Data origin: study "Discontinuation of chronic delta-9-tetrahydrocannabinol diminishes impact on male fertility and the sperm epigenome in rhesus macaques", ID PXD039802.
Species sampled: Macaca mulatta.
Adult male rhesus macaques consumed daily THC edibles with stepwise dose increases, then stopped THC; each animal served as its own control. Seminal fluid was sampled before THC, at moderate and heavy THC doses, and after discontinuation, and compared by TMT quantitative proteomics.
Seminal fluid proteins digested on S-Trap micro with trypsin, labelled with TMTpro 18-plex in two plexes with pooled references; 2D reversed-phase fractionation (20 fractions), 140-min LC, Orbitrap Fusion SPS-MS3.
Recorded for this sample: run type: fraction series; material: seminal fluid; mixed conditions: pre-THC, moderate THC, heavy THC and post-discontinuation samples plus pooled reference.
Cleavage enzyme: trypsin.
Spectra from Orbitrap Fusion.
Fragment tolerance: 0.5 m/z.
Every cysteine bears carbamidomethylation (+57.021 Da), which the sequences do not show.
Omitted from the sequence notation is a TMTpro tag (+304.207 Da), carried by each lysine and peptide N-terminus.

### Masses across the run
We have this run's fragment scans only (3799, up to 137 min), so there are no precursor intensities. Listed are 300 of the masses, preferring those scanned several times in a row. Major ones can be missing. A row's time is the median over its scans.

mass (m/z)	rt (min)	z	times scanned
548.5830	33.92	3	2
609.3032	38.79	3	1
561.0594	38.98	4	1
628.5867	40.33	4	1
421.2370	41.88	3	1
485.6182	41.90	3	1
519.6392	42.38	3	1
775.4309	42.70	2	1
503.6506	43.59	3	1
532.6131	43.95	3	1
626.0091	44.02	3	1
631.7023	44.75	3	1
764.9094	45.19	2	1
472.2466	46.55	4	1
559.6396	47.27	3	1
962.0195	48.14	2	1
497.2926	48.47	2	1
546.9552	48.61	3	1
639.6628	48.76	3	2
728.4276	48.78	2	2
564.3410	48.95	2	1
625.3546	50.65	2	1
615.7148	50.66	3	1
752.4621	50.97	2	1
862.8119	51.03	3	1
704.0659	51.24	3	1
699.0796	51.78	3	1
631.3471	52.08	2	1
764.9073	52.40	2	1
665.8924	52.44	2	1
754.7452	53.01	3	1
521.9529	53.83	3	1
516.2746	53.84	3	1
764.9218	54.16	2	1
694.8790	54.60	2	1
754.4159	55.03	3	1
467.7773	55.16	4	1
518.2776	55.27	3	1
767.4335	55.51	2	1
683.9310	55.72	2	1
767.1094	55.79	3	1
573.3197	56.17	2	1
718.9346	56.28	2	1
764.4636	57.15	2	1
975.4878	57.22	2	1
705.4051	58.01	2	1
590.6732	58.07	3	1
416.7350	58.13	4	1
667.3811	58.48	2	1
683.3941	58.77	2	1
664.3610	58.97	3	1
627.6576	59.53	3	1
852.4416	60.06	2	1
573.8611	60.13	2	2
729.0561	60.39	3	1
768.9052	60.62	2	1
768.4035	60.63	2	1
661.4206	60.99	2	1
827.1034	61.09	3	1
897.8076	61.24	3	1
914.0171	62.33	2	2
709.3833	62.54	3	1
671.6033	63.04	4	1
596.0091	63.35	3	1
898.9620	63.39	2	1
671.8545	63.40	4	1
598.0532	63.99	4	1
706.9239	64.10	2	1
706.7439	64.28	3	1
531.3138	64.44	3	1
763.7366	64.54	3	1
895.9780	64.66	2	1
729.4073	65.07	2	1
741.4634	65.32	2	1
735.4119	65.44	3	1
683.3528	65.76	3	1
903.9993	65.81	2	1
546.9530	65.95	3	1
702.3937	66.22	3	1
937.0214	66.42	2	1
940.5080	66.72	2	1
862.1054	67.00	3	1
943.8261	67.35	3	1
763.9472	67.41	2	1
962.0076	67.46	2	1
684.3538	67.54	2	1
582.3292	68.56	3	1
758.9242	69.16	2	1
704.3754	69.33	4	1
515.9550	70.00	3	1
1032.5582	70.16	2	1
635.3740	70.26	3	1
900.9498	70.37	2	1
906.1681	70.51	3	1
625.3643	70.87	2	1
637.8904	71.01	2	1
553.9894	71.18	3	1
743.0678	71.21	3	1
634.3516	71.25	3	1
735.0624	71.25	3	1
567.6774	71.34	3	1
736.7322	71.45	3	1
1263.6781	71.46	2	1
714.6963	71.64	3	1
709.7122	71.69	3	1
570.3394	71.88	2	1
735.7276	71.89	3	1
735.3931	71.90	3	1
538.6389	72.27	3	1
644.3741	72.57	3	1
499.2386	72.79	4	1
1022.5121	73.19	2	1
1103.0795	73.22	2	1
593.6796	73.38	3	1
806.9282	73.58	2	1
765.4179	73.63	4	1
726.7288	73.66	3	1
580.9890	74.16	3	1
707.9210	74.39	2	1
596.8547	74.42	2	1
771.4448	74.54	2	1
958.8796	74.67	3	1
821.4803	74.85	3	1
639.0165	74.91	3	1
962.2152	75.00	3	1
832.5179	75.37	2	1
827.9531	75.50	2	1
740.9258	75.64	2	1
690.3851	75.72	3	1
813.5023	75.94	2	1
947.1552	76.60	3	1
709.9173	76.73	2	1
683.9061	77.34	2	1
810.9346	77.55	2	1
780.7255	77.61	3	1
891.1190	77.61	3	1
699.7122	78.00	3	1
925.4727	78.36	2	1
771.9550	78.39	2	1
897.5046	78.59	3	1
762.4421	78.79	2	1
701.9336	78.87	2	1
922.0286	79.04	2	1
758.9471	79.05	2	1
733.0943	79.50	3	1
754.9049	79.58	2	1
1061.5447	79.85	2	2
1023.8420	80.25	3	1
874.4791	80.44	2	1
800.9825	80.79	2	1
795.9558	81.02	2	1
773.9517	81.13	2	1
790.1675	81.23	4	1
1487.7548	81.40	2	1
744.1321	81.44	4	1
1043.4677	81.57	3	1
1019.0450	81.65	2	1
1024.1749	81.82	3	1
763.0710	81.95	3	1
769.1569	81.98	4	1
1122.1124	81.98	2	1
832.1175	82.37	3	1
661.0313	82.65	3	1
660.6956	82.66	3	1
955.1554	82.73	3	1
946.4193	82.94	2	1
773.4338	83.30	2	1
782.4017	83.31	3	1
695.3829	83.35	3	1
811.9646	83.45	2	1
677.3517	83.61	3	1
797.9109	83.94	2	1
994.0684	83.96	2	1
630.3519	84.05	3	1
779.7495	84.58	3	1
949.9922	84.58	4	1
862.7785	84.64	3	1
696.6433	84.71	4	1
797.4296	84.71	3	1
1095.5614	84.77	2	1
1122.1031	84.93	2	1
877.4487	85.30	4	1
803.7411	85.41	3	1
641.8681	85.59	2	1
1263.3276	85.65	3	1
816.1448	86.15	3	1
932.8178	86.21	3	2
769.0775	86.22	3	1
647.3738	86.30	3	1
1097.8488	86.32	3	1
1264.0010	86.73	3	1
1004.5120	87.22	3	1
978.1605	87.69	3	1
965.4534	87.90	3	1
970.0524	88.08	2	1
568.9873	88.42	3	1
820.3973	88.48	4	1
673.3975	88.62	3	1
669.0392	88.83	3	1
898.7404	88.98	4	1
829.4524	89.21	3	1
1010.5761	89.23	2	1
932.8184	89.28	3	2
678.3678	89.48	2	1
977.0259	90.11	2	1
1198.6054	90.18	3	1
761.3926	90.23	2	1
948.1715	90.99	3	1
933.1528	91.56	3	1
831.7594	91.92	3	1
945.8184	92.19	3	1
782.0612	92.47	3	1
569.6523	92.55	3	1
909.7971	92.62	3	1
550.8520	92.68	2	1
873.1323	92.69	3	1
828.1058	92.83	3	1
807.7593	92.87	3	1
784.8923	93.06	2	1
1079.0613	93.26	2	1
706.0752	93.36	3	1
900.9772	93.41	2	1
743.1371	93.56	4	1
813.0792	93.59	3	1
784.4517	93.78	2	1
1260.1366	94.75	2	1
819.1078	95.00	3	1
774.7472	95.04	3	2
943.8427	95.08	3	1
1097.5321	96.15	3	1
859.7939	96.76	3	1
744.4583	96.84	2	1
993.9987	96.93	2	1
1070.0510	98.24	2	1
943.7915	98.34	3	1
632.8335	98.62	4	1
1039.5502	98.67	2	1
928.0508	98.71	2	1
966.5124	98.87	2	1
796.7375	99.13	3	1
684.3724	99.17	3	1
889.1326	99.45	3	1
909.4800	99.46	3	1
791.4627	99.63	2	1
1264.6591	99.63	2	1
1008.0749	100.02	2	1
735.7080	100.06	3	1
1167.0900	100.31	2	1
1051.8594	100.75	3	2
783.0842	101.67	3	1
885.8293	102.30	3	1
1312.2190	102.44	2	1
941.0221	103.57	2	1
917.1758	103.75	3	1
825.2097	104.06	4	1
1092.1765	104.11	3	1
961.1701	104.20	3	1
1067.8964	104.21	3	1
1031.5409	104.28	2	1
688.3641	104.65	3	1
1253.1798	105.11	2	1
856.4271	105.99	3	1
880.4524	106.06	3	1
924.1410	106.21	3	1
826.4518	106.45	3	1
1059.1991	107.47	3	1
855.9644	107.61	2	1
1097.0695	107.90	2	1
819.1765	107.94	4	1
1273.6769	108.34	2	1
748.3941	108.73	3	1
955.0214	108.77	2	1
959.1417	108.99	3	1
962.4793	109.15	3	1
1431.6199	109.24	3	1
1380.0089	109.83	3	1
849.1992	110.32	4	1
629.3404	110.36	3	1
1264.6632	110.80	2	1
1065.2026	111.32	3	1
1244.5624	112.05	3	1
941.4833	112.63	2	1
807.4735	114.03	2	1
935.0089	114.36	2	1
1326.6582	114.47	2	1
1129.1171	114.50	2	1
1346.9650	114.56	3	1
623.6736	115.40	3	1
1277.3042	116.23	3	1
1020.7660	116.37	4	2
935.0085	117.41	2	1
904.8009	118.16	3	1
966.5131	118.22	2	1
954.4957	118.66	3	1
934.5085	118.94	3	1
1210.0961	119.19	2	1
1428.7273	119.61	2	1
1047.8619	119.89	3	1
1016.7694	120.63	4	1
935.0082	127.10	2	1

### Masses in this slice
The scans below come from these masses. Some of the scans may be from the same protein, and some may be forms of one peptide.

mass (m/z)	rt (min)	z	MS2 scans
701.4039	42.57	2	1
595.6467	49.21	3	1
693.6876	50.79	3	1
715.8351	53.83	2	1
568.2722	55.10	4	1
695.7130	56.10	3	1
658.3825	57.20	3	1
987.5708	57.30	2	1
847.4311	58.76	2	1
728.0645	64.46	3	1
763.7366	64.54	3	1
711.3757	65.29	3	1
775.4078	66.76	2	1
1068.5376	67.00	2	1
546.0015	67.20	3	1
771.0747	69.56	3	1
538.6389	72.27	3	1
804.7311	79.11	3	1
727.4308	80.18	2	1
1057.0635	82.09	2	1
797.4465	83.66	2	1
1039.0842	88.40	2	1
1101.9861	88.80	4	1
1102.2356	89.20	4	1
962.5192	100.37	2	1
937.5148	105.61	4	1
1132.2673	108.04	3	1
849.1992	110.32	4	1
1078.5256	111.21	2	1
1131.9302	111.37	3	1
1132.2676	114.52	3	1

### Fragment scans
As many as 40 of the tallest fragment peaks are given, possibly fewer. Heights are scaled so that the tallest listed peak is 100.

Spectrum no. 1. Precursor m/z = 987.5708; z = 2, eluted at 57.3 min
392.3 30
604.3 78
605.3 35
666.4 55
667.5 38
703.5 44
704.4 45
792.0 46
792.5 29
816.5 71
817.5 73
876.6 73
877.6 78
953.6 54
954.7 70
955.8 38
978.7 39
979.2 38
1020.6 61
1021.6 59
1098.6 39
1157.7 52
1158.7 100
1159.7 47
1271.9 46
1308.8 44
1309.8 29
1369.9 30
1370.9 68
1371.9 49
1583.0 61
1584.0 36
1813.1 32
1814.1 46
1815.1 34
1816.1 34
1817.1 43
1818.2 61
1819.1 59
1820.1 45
Ranking:
1. SPDVIHGSPISQK as its M+1 isotope 99%
Assigned peaks:
604.3: b3
876.6: y5
816.5: b5
1020.6: y7
666.4: y3
953.6: b6
1157.7: y8
703.5: b4
605.3: b3 13C
1369.9: y10
392.3: b1

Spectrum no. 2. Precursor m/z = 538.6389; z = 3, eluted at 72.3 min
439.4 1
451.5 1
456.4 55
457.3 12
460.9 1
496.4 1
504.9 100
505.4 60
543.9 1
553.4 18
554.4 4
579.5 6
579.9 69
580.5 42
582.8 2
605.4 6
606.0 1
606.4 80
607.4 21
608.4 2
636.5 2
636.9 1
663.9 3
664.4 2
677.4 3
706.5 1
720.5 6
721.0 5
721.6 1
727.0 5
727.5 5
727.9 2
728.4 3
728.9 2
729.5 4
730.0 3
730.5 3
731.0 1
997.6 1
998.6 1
Ranking:
1. WDAPLRDPALR 99%
Assigned peaks:
504.9: y9^2
606.4: b2
579.9: b7^2
456.4: y4
607.4: b2 13C
553.4: y10-H2O^2 or y5-H2O
457.3: y4 13C
720.5: b10^2
727.5: y6
677.4: b3
663.9: b9^2

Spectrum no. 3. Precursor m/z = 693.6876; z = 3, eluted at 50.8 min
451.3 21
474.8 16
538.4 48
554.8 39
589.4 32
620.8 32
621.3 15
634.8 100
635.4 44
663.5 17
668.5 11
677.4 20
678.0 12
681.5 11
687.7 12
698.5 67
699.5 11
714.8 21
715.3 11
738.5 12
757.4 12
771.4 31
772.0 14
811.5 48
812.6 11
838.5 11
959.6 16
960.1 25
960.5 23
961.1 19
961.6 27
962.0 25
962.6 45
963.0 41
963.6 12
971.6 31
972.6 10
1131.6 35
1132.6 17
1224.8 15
Ranking:
1. VTYSSECHLCSK 99%
Assigned peaks:
634.8: b8^2
698.5: y3
538.4: y2
811.5: y4
554.8: y6^2
1131.6: b7
971.6: b6
771.4: b10^2
451.3: y1
1132.6: b7 13C
474.8: y5^2
687.7: prec-H2O^3
812.6: y4 13C
668.5: b3
699.5: y3 13C
838.5: y11^2
972.6: b6 13C

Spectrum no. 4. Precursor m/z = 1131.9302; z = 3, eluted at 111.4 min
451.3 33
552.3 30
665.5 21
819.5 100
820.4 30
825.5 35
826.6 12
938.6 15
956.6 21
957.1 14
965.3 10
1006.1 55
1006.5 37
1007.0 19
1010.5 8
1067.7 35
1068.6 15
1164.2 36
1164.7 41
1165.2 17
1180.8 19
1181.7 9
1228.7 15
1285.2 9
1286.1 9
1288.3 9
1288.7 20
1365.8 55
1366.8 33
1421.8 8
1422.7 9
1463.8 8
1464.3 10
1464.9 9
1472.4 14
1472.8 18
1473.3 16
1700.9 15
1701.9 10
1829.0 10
Ranking:
1. IQCLPPSQDEEVQTVGQIELCLTK 99%
Assigned peaks:
819.5: b4
1006.1: b15-H2O^2
1365.8: y9
1164.2: b18^2
1067.7: y6
825.5: y4
1366.8: y9 13C
451.3: y1
552.3: y2
820.4: b4 13C
956.6: b14-H2O^2
665.5: y3
1180.8: y7
1472.8: b10
938.6: y5
1700.9: b12
1068.6: y6 13C
1228.7: b8
1472.4: b23^2
826.6: y4 13C
1829.0: b13
1701.9: b12 13C
965.3: b14^2
1181.7: y7 13C
1464.9: y10
1285.2: b20^2
1288.3: y20^2
1421.8: b22^2

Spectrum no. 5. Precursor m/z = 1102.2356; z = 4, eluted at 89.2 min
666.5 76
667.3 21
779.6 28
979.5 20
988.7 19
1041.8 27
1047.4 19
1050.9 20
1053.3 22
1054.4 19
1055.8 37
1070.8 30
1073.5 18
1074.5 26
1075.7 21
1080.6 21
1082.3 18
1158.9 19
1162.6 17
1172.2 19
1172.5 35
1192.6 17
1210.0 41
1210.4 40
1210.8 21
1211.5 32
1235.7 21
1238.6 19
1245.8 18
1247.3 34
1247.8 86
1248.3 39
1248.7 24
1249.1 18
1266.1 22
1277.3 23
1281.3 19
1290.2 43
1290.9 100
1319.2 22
Ranking: unidentified

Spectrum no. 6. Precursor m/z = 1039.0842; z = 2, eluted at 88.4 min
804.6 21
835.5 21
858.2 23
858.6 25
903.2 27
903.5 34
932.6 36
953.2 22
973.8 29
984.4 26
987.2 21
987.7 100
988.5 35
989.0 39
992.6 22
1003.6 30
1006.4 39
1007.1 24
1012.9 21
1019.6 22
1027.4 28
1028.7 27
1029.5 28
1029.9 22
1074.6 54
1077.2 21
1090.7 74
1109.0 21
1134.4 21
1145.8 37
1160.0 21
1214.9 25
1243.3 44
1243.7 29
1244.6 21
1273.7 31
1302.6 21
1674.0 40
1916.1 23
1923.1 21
Ranking:
1. VEGTLQASPPGYLTALR 90%
Assigned peaks:
987.7: y9
1090.7: b8
1074.6: y10
1674.0: y16
1145.8: y11
932.6: b6
1273.7: y12
1003.6: b7
804.6: b5

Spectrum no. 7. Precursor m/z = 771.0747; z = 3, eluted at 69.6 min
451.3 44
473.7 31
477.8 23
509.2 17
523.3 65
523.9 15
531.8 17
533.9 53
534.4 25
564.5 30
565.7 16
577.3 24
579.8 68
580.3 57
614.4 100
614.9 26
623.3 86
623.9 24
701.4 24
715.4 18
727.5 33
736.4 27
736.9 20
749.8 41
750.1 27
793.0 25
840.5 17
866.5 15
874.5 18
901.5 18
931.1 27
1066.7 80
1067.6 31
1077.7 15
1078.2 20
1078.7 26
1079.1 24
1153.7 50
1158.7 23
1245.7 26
Ranking:
1. CLHACVISPEIM(+15.99)EK 99%
Assigned peaks:
614.4: b8-H2O^2
623.3: b8^2
1066.7: y6
579.8: b7^2
523.3: b6^2
580.3: y2
533.9: y6^2
1153.7: y7
451.3: y1
727.5: y3
1067.6: y6 13C
473.7: b5^2
931.1: b13^2
736.4: b10^2
1245.7: b8
793.0: b11^2
577.3: y7^2
1158.7: b7
715.4: b3
840.5: y4
866.5: b12^2

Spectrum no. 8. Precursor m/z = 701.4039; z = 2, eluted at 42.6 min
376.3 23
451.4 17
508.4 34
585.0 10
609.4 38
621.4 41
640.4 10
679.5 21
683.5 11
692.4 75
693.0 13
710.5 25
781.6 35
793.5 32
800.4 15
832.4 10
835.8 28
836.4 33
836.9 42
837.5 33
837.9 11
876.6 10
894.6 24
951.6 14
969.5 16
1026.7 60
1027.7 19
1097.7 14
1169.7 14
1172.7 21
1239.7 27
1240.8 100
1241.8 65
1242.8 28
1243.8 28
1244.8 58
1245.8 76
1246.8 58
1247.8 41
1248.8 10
Ranking:
1. AGGMATTGK 99%
Assigned peaks:
1026.7: y8
621.4: b4
609.4: y3
781.6: y5
508.4: y2
793.5: b6
710.5: y4
894.6: b7 or y6-H2O
376.3: b1
1027.7: y8 13C
451.4: y1
969.5: y7
951.6: b8
876.6: b7-H2O

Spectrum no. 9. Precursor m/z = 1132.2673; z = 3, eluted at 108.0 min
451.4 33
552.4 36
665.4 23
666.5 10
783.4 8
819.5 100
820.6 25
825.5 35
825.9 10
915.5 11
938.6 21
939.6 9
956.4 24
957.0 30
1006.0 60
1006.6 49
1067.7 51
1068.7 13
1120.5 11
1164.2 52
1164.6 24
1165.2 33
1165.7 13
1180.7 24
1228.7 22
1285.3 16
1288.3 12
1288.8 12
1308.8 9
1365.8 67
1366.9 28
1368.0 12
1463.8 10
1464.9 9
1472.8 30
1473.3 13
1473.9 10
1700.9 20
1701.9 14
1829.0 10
Ranking:
1. IQCLPPSQDEEVQTVGQIELCLTK as its M+1 isotope 85%
Assigned peaks:
819.5: b4
1365.8: y9
1006.0: b15-H2O^2
1164.2: b18^2
1067.7: y6
552.4: y2
825.5: y4
451.4: y1
1472.8: b10
1366.9: y9 13C
820.6: b4 13C
956.4: b14-H2O^2
1180.7: y7
665.4: y3
1228.7: b8
938.6: y5
1700.9: b12
1285.3: b20^2
1701.9: b12 13C
1068.7: y6 13C
1288.3: y20^2
666.5: y3 13C
1829.0: b13
1464.9: y10
939.6: y5 13C
1308.8: y8
783.4: y11^2

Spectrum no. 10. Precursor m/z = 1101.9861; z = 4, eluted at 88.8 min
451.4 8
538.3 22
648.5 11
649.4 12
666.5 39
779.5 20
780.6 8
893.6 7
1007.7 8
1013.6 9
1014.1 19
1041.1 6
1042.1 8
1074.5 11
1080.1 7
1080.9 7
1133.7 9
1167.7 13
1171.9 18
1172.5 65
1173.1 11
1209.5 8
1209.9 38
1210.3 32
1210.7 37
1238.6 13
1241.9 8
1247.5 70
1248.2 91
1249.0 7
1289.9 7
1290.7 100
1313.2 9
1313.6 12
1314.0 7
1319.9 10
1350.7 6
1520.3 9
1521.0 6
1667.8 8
Ranking:
1. YGCCPMPNAICCSDHLHCCPQDTVCDLIQSK 90%
Assigned peaks:
1247.5: b28^3
666.5: y3
1209.9: b27^3
538.3: y2
779.5: y4
1171.9: b26^3
1167.7: y7
649.4: y3-NH3
648.5: y3-H2O
1133.7: b25^3
1013.6: b22^3
1313.2: y30^3 or b30-H2O^3
451.4: y1
780.6: y4 13C
1007.7: y6
1289.9: b29^3
1080.1: b24^3
1350.7: y9-NH3

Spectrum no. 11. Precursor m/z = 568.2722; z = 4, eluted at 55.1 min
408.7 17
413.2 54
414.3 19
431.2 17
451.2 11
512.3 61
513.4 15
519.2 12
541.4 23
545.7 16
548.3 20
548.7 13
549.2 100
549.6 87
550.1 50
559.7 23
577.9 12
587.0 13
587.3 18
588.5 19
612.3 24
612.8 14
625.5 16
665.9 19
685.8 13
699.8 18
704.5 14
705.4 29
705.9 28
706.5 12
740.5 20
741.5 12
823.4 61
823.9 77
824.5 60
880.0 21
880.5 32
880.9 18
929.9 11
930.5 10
Ranking:
1. VHCCPHGAFCDLVHTR 99%
Assigned peaks:
549.6: b11^3
823.4: b11^2
512.3: y4
413.2: y3
705.4: y12^2
612.3: b8^2
541.4: b2
559.7: y9^2
880.0: b12^2
740.5: y6
548.3: b6^2
588.5: y10^2
414.3: y3 13C
625.5: y5
685.8: b9^2

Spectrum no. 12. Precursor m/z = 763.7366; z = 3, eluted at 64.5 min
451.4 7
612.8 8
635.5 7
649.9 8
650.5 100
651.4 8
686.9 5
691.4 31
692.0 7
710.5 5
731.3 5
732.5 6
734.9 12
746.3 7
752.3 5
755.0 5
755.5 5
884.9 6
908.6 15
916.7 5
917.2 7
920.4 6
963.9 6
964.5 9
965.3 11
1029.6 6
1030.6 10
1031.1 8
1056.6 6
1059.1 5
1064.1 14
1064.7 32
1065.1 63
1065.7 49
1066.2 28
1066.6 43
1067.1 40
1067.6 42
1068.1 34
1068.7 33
Ranking:
1. GSVACECRPGFELAK 99%
Assigned peaks:
1065.7: y7
691.4: y9^2
908.6: b6
964.5: y14^2
612.8: b8^2
451.4: y1
635.5: y3

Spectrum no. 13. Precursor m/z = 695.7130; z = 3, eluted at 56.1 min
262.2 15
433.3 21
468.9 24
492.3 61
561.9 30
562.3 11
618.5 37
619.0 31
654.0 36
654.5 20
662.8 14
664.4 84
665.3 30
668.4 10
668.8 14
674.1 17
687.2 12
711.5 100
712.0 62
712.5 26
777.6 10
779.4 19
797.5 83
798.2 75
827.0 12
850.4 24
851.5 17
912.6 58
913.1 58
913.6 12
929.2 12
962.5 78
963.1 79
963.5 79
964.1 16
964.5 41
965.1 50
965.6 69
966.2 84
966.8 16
Ranking:
1. QKAWLADGDTESR 99%
Assigned peaks:
711.5: b7^2
664.4: y6
797.5: b9^2
963.5: y9
492.3: y4
912.6: b11^2
618.5: b5^2
654.0: b6^2
561.9: b4^2
665.3: y6 13C
468.9: b3^2
850.4: y8
433.3: b1
779.4: y7
262.2: y2
827.0: y12^2

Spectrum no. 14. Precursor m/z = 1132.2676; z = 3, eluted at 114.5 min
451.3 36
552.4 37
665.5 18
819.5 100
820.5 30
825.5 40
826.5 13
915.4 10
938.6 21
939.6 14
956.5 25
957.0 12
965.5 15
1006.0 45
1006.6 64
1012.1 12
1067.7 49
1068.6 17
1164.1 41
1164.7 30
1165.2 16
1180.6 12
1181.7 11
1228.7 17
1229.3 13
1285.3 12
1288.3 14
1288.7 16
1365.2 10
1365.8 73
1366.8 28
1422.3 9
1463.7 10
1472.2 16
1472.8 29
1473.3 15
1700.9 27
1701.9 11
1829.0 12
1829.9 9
Ranking:
1. IQCLPPSQDEEVQTVGQIELCLTK as its M+1 isotope 90%
Assigned peaks:
819.5: b4
1365.8: y9
1067.7: y6
1006.0: b15-H2O^2
1164.1: b18^2
825.5: y4
552.4: y2
451.3: y1
820.5: b4 13C
1472.8: b10
1366.8: y9 13C
1700.9: b12
956.5: b14-H2O^2
938.6: y5
665.5: y3
1228.7: b8
1068.6: y6 13C
1472.2: b23^2
965.5: b14^2
1288.3: y20^2
939.6: y5 13C
826.5: y4 13C
1829.0: b13
1180.6: y7
1285.3: b20^2
1701.9: b12 13C
1181.7: y7 13C
915.4: b13^2
1365.2: b21^2
1829.9: b13 13C

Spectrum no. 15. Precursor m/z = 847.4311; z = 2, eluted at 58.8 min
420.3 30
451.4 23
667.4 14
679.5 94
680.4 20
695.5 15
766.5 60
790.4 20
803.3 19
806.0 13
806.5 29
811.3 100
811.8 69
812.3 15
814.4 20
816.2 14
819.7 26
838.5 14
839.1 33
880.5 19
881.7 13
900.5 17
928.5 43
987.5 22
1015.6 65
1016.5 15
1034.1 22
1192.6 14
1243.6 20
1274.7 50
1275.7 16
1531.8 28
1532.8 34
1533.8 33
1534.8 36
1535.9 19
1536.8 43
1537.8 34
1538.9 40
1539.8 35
Ranking:
1. DSCFNSPMK 99%
Assigned peaks:
679.5: y3
1015.6: b6
766.5: y4
1274.7: y8
928.5: b5
420.3: b1
451.4: y1
987.5: a6
1243.6: b8
814.4: b4
680.4: y3 13C
880.5: y5
900.5: a5
1275.7: y8 13C
1016.5: b6 13C
667.4: b3
838.5: prec-H2O^2
881.7: y5 13C

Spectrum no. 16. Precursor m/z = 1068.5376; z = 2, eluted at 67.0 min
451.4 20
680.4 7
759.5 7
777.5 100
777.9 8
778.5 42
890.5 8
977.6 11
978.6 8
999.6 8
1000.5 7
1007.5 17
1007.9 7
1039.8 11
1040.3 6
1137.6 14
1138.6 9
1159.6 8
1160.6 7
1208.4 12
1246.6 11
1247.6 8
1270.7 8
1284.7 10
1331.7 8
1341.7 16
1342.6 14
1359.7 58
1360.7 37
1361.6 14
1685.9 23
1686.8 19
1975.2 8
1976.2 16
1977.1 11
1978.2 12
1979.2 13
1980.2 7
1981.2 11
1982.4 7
Ranking:
1. SAGCATFCSLPNDK 99%
Assigned peaks:
777.5: y4
1359.7: b10
1360.7: b10 13C
1685.9: b13
451.4: y1
1686.8: b13 13C
1341.7: b10-H2O
1137.6: y7
1342.6: b10-H2O 13C
1246.6: b9
977.6: y6
1284.7: y8
1138.6: y7 13C
999.6: b7
978.6: y6 13C
890.5: y5
1159.6: b8
1331.7: a10
1247.6: b9 13C
1160.6: b8 13C
759.5: y4-H2O
1000.5: b7 13C

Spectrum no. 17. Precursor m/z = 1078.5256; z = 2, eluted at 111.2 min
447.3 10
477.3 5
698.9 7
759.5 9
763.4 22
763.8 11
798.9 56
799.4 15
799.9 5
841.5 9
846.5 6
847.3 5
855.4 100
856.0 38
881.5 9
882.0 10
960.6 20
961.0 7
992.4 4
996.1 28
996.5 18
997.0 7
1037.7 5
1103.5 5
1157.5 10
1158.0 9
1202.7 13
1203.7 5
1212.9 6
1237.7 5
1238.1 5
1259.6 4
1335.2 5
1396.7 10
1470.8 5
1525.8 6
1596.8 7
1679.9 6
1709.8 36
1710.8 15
Ranking: none found

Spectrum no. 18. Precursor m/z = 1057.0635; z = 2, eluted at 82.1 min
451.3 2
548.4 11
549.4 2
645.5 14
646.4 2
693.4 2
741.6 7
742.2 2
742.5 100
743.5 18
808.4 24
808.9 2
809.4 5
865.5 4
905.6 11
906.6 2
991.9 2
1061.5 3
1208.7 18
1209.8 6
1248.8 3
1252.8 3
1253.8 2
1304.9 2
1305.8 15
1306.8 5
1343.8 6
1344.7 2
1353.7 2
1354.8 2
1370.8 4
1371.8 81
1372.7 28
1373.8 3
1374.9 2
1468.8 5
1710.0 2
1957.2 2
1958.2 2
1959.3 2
Ranking:
1. VCEDGPVFYPPPK 99%
Assigned peaks:
742.5: y4
1371.8: b9
1372.7: b9 13C
808.4: b4
743.5: y4 13C
1208.7: b8
1305.8: y9
645.5: y3
905.6: y5
548.4: y2
1209.8: b8 13C
1343.8: a9
1306.8: y9 13C
1468.8: b10
865.5: b5
1061.5: b7
1248.8: y8
451.3: y1
549.4: y2 13C
1353.7: b9-H2O
646.4: y3 13C
906.6: y5 13C
693.4: b3
1354.8: b9-H2O 13C

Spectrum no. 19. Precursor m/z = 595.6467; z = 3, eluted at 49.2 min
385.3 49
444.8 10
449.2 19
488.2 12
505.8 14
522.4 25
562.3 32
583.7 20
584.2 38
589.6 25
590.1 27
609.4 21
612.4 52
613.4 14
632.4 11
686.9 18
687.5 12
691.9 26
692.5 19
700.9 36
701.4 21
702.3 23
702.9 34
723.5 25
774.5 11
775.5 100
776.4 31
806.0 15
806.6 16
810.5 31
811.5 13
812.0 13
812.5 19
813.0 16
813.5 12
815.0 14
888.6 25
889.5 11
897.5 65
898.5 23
Ranking:
1. SGYYLSSNSHPLR 99%
Assigned peaks:
775.5: b4
897.5: y8
612.4: b3
385.3: y3
700.9: b10^2
776.4: b4 13C
810.5: y7
691.9: b10-H2O^2
888.6: b5
723.5: y6
522.4: y4
898.5: y8 13C
609.4: y5
449.2: y8^2 or b2
806.0: b12^2
613.4: b3 13C
505.8: y9^2
811.5: y7 13C
488.2: b6^2
889.5: b5 13C
632.4: b9^2

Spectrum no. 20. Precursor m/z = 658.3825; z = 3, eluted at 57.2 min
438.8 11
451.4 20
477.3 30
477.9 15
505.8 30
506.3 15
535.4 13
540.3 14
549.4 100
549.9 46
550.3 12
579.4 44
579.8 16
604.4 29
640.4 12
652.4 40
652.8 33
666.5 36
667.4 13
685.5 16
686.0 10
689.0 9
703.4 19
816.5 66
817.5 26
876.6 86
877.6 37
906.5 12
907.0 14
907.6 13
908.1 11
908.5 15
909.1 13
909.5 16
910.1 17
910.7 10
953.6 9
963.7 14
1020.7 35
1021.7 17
Ranking:
1. SPDVIHGSPISQK 99%
Assigned peaks:
549.4: b8^2
876.6: y5
816.5: b5
579.4: y2 or y8^2
652.4: prec-H2O^3
877.6: y5 13C
666.5: y3
1020.7: y7
477.3: b6^2
505.8: b7^2
604.4: b3
817.5: b5 13C
451.4: y1
703.4: b4
1021.7: y7 13C
685.5: y10^2 or b4-H2O
540.3: b8-H2O^2
963.7: y6
667.4: y3 13C
438.8: y5^2
689.0: b11-H2O^2
953.6: b6

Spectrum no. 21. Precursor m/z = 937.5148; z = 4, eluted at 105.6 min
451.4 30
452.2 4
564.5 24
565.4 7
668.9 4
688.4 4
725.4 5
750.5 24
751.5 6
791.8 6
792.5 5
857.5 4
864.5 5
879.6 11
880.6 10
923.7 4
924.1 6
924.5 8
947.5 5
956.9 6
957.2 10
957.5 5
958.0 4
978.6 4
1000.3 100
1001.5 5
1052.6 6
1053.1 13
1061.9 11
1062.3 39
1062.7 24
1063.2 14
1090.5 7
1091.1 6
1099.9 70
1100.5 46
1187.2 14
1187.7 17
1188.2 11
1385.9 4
Ranking:
1. EVPLDHEVLLQCRPPEGVPVAEVEWLK 90%
Assigned peaks:
1000.3: b24^3
1099.9: b26^3
1100.5: b16-H2O^2 or b16-NH3^2
1062.3: b25^3
451.4: y1
750.5: y3
564.5: y2
1187.2: b18^2
879.6: y4
957.2: b23^3
565.4: y2 13C
1090.5: y6-NH3
751.5: y3 13C
947.5: b13^2
978.6: y5
668.9: b9^2
452.2: y1 13C

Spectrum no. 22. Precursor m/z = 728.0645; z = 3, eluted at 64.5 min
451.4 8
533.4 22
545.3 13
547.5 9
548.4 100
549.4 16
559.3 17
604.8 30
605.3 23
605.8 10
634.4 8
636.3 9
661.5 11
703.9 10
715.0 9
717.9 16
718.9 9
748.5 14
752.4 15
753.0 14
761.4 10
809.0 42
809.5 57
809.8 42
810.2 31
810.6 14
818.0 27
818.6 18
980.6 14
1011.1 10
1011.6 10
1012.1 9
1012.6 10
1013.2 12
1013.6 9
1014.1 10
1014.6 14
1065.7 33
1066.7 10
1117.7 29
Ranking:
1. TVEVSCHPGYSLPK 99%
Assigned peaks:
548.4: y2
809.0: b12-H2O^2
1065.7: y7
1117.7: b7
818.0: b12^2
533.4: y7^2
559.3: b7^2
717.9: b10^2
549.4: y2 13C
752.4: b11-H2O^2
980.6: b6
748.5: y4
661.5: y3
761.4: b11^2
1066.7: y7 13C
636.3: b9^2
451.4: y1
634.4: b3

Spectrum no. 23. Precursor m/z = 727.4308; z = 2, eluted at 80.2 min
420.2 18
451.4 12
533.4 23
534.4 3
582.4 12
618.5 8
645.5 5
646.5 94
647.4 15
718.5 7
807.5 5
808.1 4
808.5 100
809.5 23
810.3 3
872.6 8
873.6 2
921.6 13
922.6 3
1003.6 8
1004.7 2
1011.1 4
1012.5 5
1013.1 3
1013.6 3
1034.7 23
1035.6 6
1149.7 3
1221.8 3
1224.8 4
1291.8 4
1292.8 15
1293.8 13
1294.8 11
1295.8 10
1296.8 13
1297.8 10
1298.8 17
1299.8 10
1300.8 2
Ranking:
1. DLLPEMK 99%
Assigned peaks:
808.5: y4
646.5: b3
1034.7: y6
809.5: y4 13C
533.4: b2
420.2: b1
647.4: b3 13C
921.6: y5
582.4: y2
451.4: y1
872.6: b5
1003.6: b6
618.5: a3
718.5: prec-H2O^2
1035.6: y6 13C
922.6: y5 13C
534.4: b2 13C
873.6: b5 13C
1004.7: b6 13C

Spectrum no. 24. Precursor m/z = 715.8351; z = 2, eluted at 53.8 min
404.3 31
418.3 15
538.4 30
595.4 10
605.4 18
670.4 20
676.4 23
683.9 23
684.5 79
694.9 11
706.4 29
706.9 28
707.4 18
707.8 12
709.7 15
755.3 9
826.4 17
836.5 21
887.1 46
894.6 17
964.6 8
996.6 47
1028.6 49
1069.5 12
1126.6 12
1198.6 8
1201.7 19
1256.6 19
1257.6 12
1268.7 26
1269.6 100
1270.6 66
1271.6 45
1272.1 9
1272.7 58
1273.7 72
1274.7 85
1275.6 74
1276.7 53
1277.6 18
Ranking:
1. GGWACCPYR 90%
Assigned peaks:
996.6: b6
706.9: prec-H2O^2
676.4: b4
836.5: b5
1256.6: b8
605.4: b3
826.4: y6
418.3: y3-NH3
1257.6: b8 13C
1069.5: y8
595.4: y4
755.3: y5

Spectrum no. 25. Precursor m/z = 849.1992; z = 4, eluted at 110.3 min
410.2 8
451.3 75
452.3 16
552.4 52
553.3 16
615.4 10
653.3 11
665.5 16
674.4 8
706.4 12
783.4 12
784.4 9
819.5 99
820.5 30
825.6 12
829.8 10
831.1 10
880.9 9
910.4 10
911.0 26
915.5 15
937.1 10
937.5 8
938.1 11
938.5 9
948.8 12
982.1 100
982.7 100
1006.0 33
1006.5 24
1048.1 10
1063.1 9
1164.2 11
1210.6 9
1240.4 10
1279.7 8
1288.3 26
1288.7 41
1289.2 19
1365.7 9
The same neutral mass as scan 4, at another charge. Recurring here: that scan's b18^2, y1, y2, y3, y4, y5, y9 and y20^2.
Ranking:
1. IQCLPPSQDEEVQTVGQIELCLTK 90%
Assigned peaks:
819.5: b4
451.3: y1
552.4: y2
1006.0: b15-H2O^2
820.5: b4 13C
1288.3: y20^2
553.3: y2 13C
452.3: y1 13C
665.5: y3
825.6: y4
706.4: b3
783.4: y11^2
1164.2: b18^2
938.5: y5
1365.7: y9

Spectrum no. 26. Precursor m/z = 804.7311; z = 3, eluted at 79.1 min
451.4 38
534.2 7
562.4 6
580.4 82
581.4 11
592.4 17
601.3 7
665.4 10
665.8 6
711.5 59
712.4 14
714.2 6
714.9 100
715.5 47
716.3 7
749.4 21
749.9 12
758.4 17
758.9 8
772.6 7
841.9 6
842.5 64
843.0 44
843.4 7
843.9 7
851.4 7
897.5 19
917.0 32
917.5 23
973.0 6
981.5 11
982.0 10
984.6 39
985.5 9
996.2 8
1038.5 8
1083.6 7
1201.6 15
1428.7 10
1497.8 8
Ranking:
1. GTCEQGTYQVSWMEK 99%
Assigned peaks:
714.9: b10^2
580.4: y2
842.5: b12-H2O^2
711.5: y3
984.6: y5
451.4: y1
917.0: b13^2
749.4: b11-H2O^2
897.5: y4
758.4: b11^2
592.4: b8-H2O^2
1201.6: b8
712.4: y3 13C
581.4: y2 13C
981.5: b14^2
665.4: b9^2
1428.7: b10
985.5: y5 13C
1038.5: b7
1497.8: b11-H2O
1083.6: y6
601.3: b8^2
851.4: b12^2
562.4: y2-H2O

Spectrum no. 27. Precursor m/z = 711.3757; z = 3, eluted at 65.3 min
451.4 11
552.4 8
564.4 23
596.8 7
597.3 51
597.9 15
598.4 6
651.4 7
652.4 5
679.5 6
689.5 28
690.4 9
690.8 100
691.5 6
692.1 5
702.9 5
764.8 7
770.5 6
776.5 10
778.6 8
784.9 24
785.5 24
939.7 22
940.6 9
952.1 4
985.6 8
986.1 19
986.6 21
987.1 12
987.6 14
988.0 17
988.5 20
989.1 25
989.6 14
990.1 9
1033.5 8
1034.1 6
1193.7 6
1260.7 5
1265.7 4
Ranking:
1. CSLRPCDYPDIK 99%
Assigned peaks:
597.3: b7^2
784.9: b10^2
564.4: y2
939.7: y5
451.4: y1
776.5: y4
940.6: y5 13C
552.4: b2
679.5: y3
1193.7: b7

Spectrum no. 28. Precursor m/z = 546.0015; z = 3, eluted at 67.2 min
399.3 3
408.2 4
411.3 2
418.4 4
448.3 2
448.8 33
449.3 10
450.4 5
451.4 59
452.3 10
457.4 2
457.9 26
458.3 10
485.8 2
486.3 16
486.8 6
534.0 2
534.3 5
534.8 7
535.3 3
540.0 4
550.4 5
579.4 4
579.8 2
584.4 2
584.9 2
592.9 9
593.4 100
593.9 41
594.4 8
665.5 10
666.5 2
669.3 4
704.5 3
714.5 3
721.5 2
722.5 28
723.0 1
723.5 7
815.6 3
Ranking:
1. LPAQTVGDVK 99%
Assigned peaks:
593.4: b9^2
451.4: y1
448.8: b6-H2O^2
722.5: y4
457.9: b6^2
486.3: b7^2
452.3: y1 13C
665.5: y3
550.4: y2
408.2: b5^2
418.4: b1
714.5: b4
704.5: y4-H2O
815.6: b5
411.3: y5^2
666.5: y3 13C

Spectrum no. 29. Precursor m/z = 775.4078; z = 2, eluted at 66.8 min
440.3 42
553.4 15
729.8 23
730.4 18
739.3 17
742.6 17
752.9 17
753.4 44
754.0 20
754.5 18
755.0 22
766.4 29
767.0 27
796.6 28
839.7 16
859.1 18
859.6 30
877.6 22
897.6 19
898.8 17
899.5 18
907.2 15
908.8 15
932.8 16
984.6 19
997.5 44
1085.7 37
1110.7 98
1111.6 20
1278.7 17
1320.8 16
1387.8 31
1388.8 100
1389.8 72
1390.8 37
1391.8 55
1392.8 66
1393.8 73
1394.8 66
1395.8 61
Ranking:
1. CTSTGWIPAPR 99%
Assigned peaks:
1110.7: b7
997.5: b6
440.3: y4
1085.7: y10
766.4: prec-H2O^2
796.6: y7
1111.6: b7 13C
897.6: y8
984.6: y9
754.5: b4
739.3: y6
1278.7: b9
553.4: y5

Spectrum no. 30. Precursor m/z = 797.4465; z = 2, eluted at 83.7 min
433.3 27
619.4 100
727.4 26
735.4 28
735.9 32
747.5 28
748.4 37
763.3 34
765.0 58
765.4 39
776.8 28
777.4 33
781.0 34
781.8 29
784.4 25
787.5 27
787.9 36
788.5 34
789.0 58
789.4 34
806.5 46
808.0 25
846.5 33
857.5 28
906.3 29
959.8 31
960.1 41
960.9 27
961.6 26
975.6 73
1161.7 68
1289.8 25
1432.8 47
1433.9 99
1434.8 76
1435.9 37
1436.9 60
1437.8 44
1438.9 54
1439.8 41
Ranking:
1. QSLNVELSFPR 99%
Assigned peaks:
619.4: y5
975.6: b6
1161.7: y10
748.4: y6
788.5: prec-H2O^2
789.4: prec-NH3^2
846.5: b5
747.5: b4
433.3: b1
961.6: y8

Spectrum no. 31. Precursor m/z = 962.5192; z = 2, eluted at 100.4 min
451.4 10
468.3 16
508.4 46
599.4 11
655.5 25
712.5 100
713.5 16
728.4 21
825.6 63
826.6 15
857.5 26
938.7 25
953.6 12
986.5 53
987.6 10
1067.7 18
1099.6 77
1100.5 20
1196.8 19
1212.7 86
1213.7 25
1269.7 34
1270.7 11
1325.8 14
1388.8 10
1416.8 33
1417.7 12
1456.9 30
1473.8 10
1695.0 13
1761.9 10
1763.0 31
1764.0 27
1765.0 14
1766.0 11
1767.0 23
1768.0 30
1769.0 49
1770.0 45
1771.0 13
Ranking:
1. YMEEEILGFGK 99%
Assigned peaks:
712.5: y4
1212.7: b7
1099.6: b6
825.6: y5
986.5: b5
508.4: y2
1269.7: b8
1416.8: b9
1456.9: y10
857.5: b4
1213.7: b7 13C
655.5: y3
938.7: y6
728.4: b3
1100.5: b6 13C
1196.8: y8
1067.7: y7
468.3: b1
713.5: y4 13C
826.6: y5 13C
1325.8: y9
1417.7: b9 13C
953.6: prec-H2O^2
1270.7: b8 13C
599.4: b2
987.6: b5 13C
1388.8: a9
1473.8: b10
451.4: y1

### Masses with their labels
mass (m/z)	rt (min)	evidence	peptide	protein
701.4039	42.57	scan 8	AGGMATTGK	FBP1
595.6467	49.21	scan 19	SGYYLSSNSHPLR	CFH
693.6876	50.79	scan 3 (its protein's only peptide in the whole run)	VTYSSECHLCSK	SPINK8 (rests on one peptide)
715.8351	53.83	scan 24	GGWACCPYR	GRN
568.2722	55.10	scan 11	VHCCPHGAFCDLVHTR	GRN
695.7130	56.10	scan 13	QKAWLADGDTESR	RNASET2
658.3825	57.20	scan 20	SPDVIHGSPISQK	CFH
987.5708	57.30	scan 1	SPDVIHGSPISQK as its M+1 isotope	CFH
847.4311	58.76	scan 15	DSCFNSPMK	IL1RAP
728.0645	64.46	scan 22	TVEVSCHPGYSLPK	CFH
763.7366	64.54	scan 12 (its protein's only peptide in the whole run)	GSVACECRPGFELAK	SCUBE2 (rests on one peptide)
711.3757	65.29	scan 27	CSLRPCDYPDIK	CFH
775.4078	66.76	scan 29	CTSTGWIPAPR	CFH
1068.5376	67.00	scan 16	SAGCATFCSLPNDK	WFDC2
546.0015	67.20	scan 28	LPAQTVGDVK	GRN
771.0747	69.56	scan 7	CLHACVISPEIM(+15.99)EK	CFH
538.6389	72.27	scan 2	WDAPLRDPALR	GRN
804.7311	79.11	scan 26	GTCEQGTYQVSWMEK	GRN
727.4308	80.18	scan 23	DLLPEMK	RNASET2
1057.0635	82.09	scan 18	VCEDGPVFYPPPK	RNASET2
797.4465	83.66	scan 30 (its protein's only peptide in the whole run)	QSLNVELSFPR	WBP2NL (rests on one peptide)
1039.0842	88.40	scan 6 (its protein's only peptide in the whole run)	VEGTLQASPPGYLTALR	PYGB (rests on one peptide)
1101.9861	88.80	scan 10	YGCCPMPNAICCSDHLHCCPQDTVCDLIQSK	GRN
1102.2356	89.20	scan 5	unassigned	-
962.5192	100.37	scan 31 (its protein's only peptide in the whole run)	YMEEEILGFGK	Acrosin-binding protein (A0A8J8Y1G7) (rests on one peptide)
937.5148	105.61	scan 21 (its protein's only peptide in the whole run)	EVPLDHEVLLQCRPPEGVPVAEVEWLK	UNC5B (rests on one peptide)
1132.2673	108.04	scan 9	IQCLPPSQDEEVQTVGQIELCLTK as its M+1 isotope	RNASET2
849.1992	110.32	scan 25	IQCLPPSQDEEVQTVGQIELCLTK	RNASET2
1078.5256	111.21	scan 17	unassigned	-
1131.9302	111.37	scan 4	IQCLPPSQDEEVQTVGQIELCLTK	RNASET2
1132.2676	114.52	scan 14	IQCLPPSQDEEVQTVGQIELCLTK as its M+1 isotope	RNASET2

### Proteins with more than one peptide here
- Scans 1, 7, 19, 20, 22, 27 and 29: 6 peptides of Complement factor H (CFH, H9H3P6). These scans cover residues 212-224, 309-331, 411-424, 1163-1176 and 1203-1215 of its 1235 residues.
- Scans 2, 10, 11, 24, 26 and 28: 6 peptides of Progranulin (GRN, F7HAN1). These scans cover residues 162-177, 229-259, 274-283, 333-347, 539-547 and 580-590 of its 593 residues.
- Scans 4, 9, 13, 14, 18, 23 and 25: 4 peptides of Ribonuclease T2 (RNASET2, F7ASF6). These scans cover residues 88-94, 182-205, 224-236 and 240-252 of its 256 residues.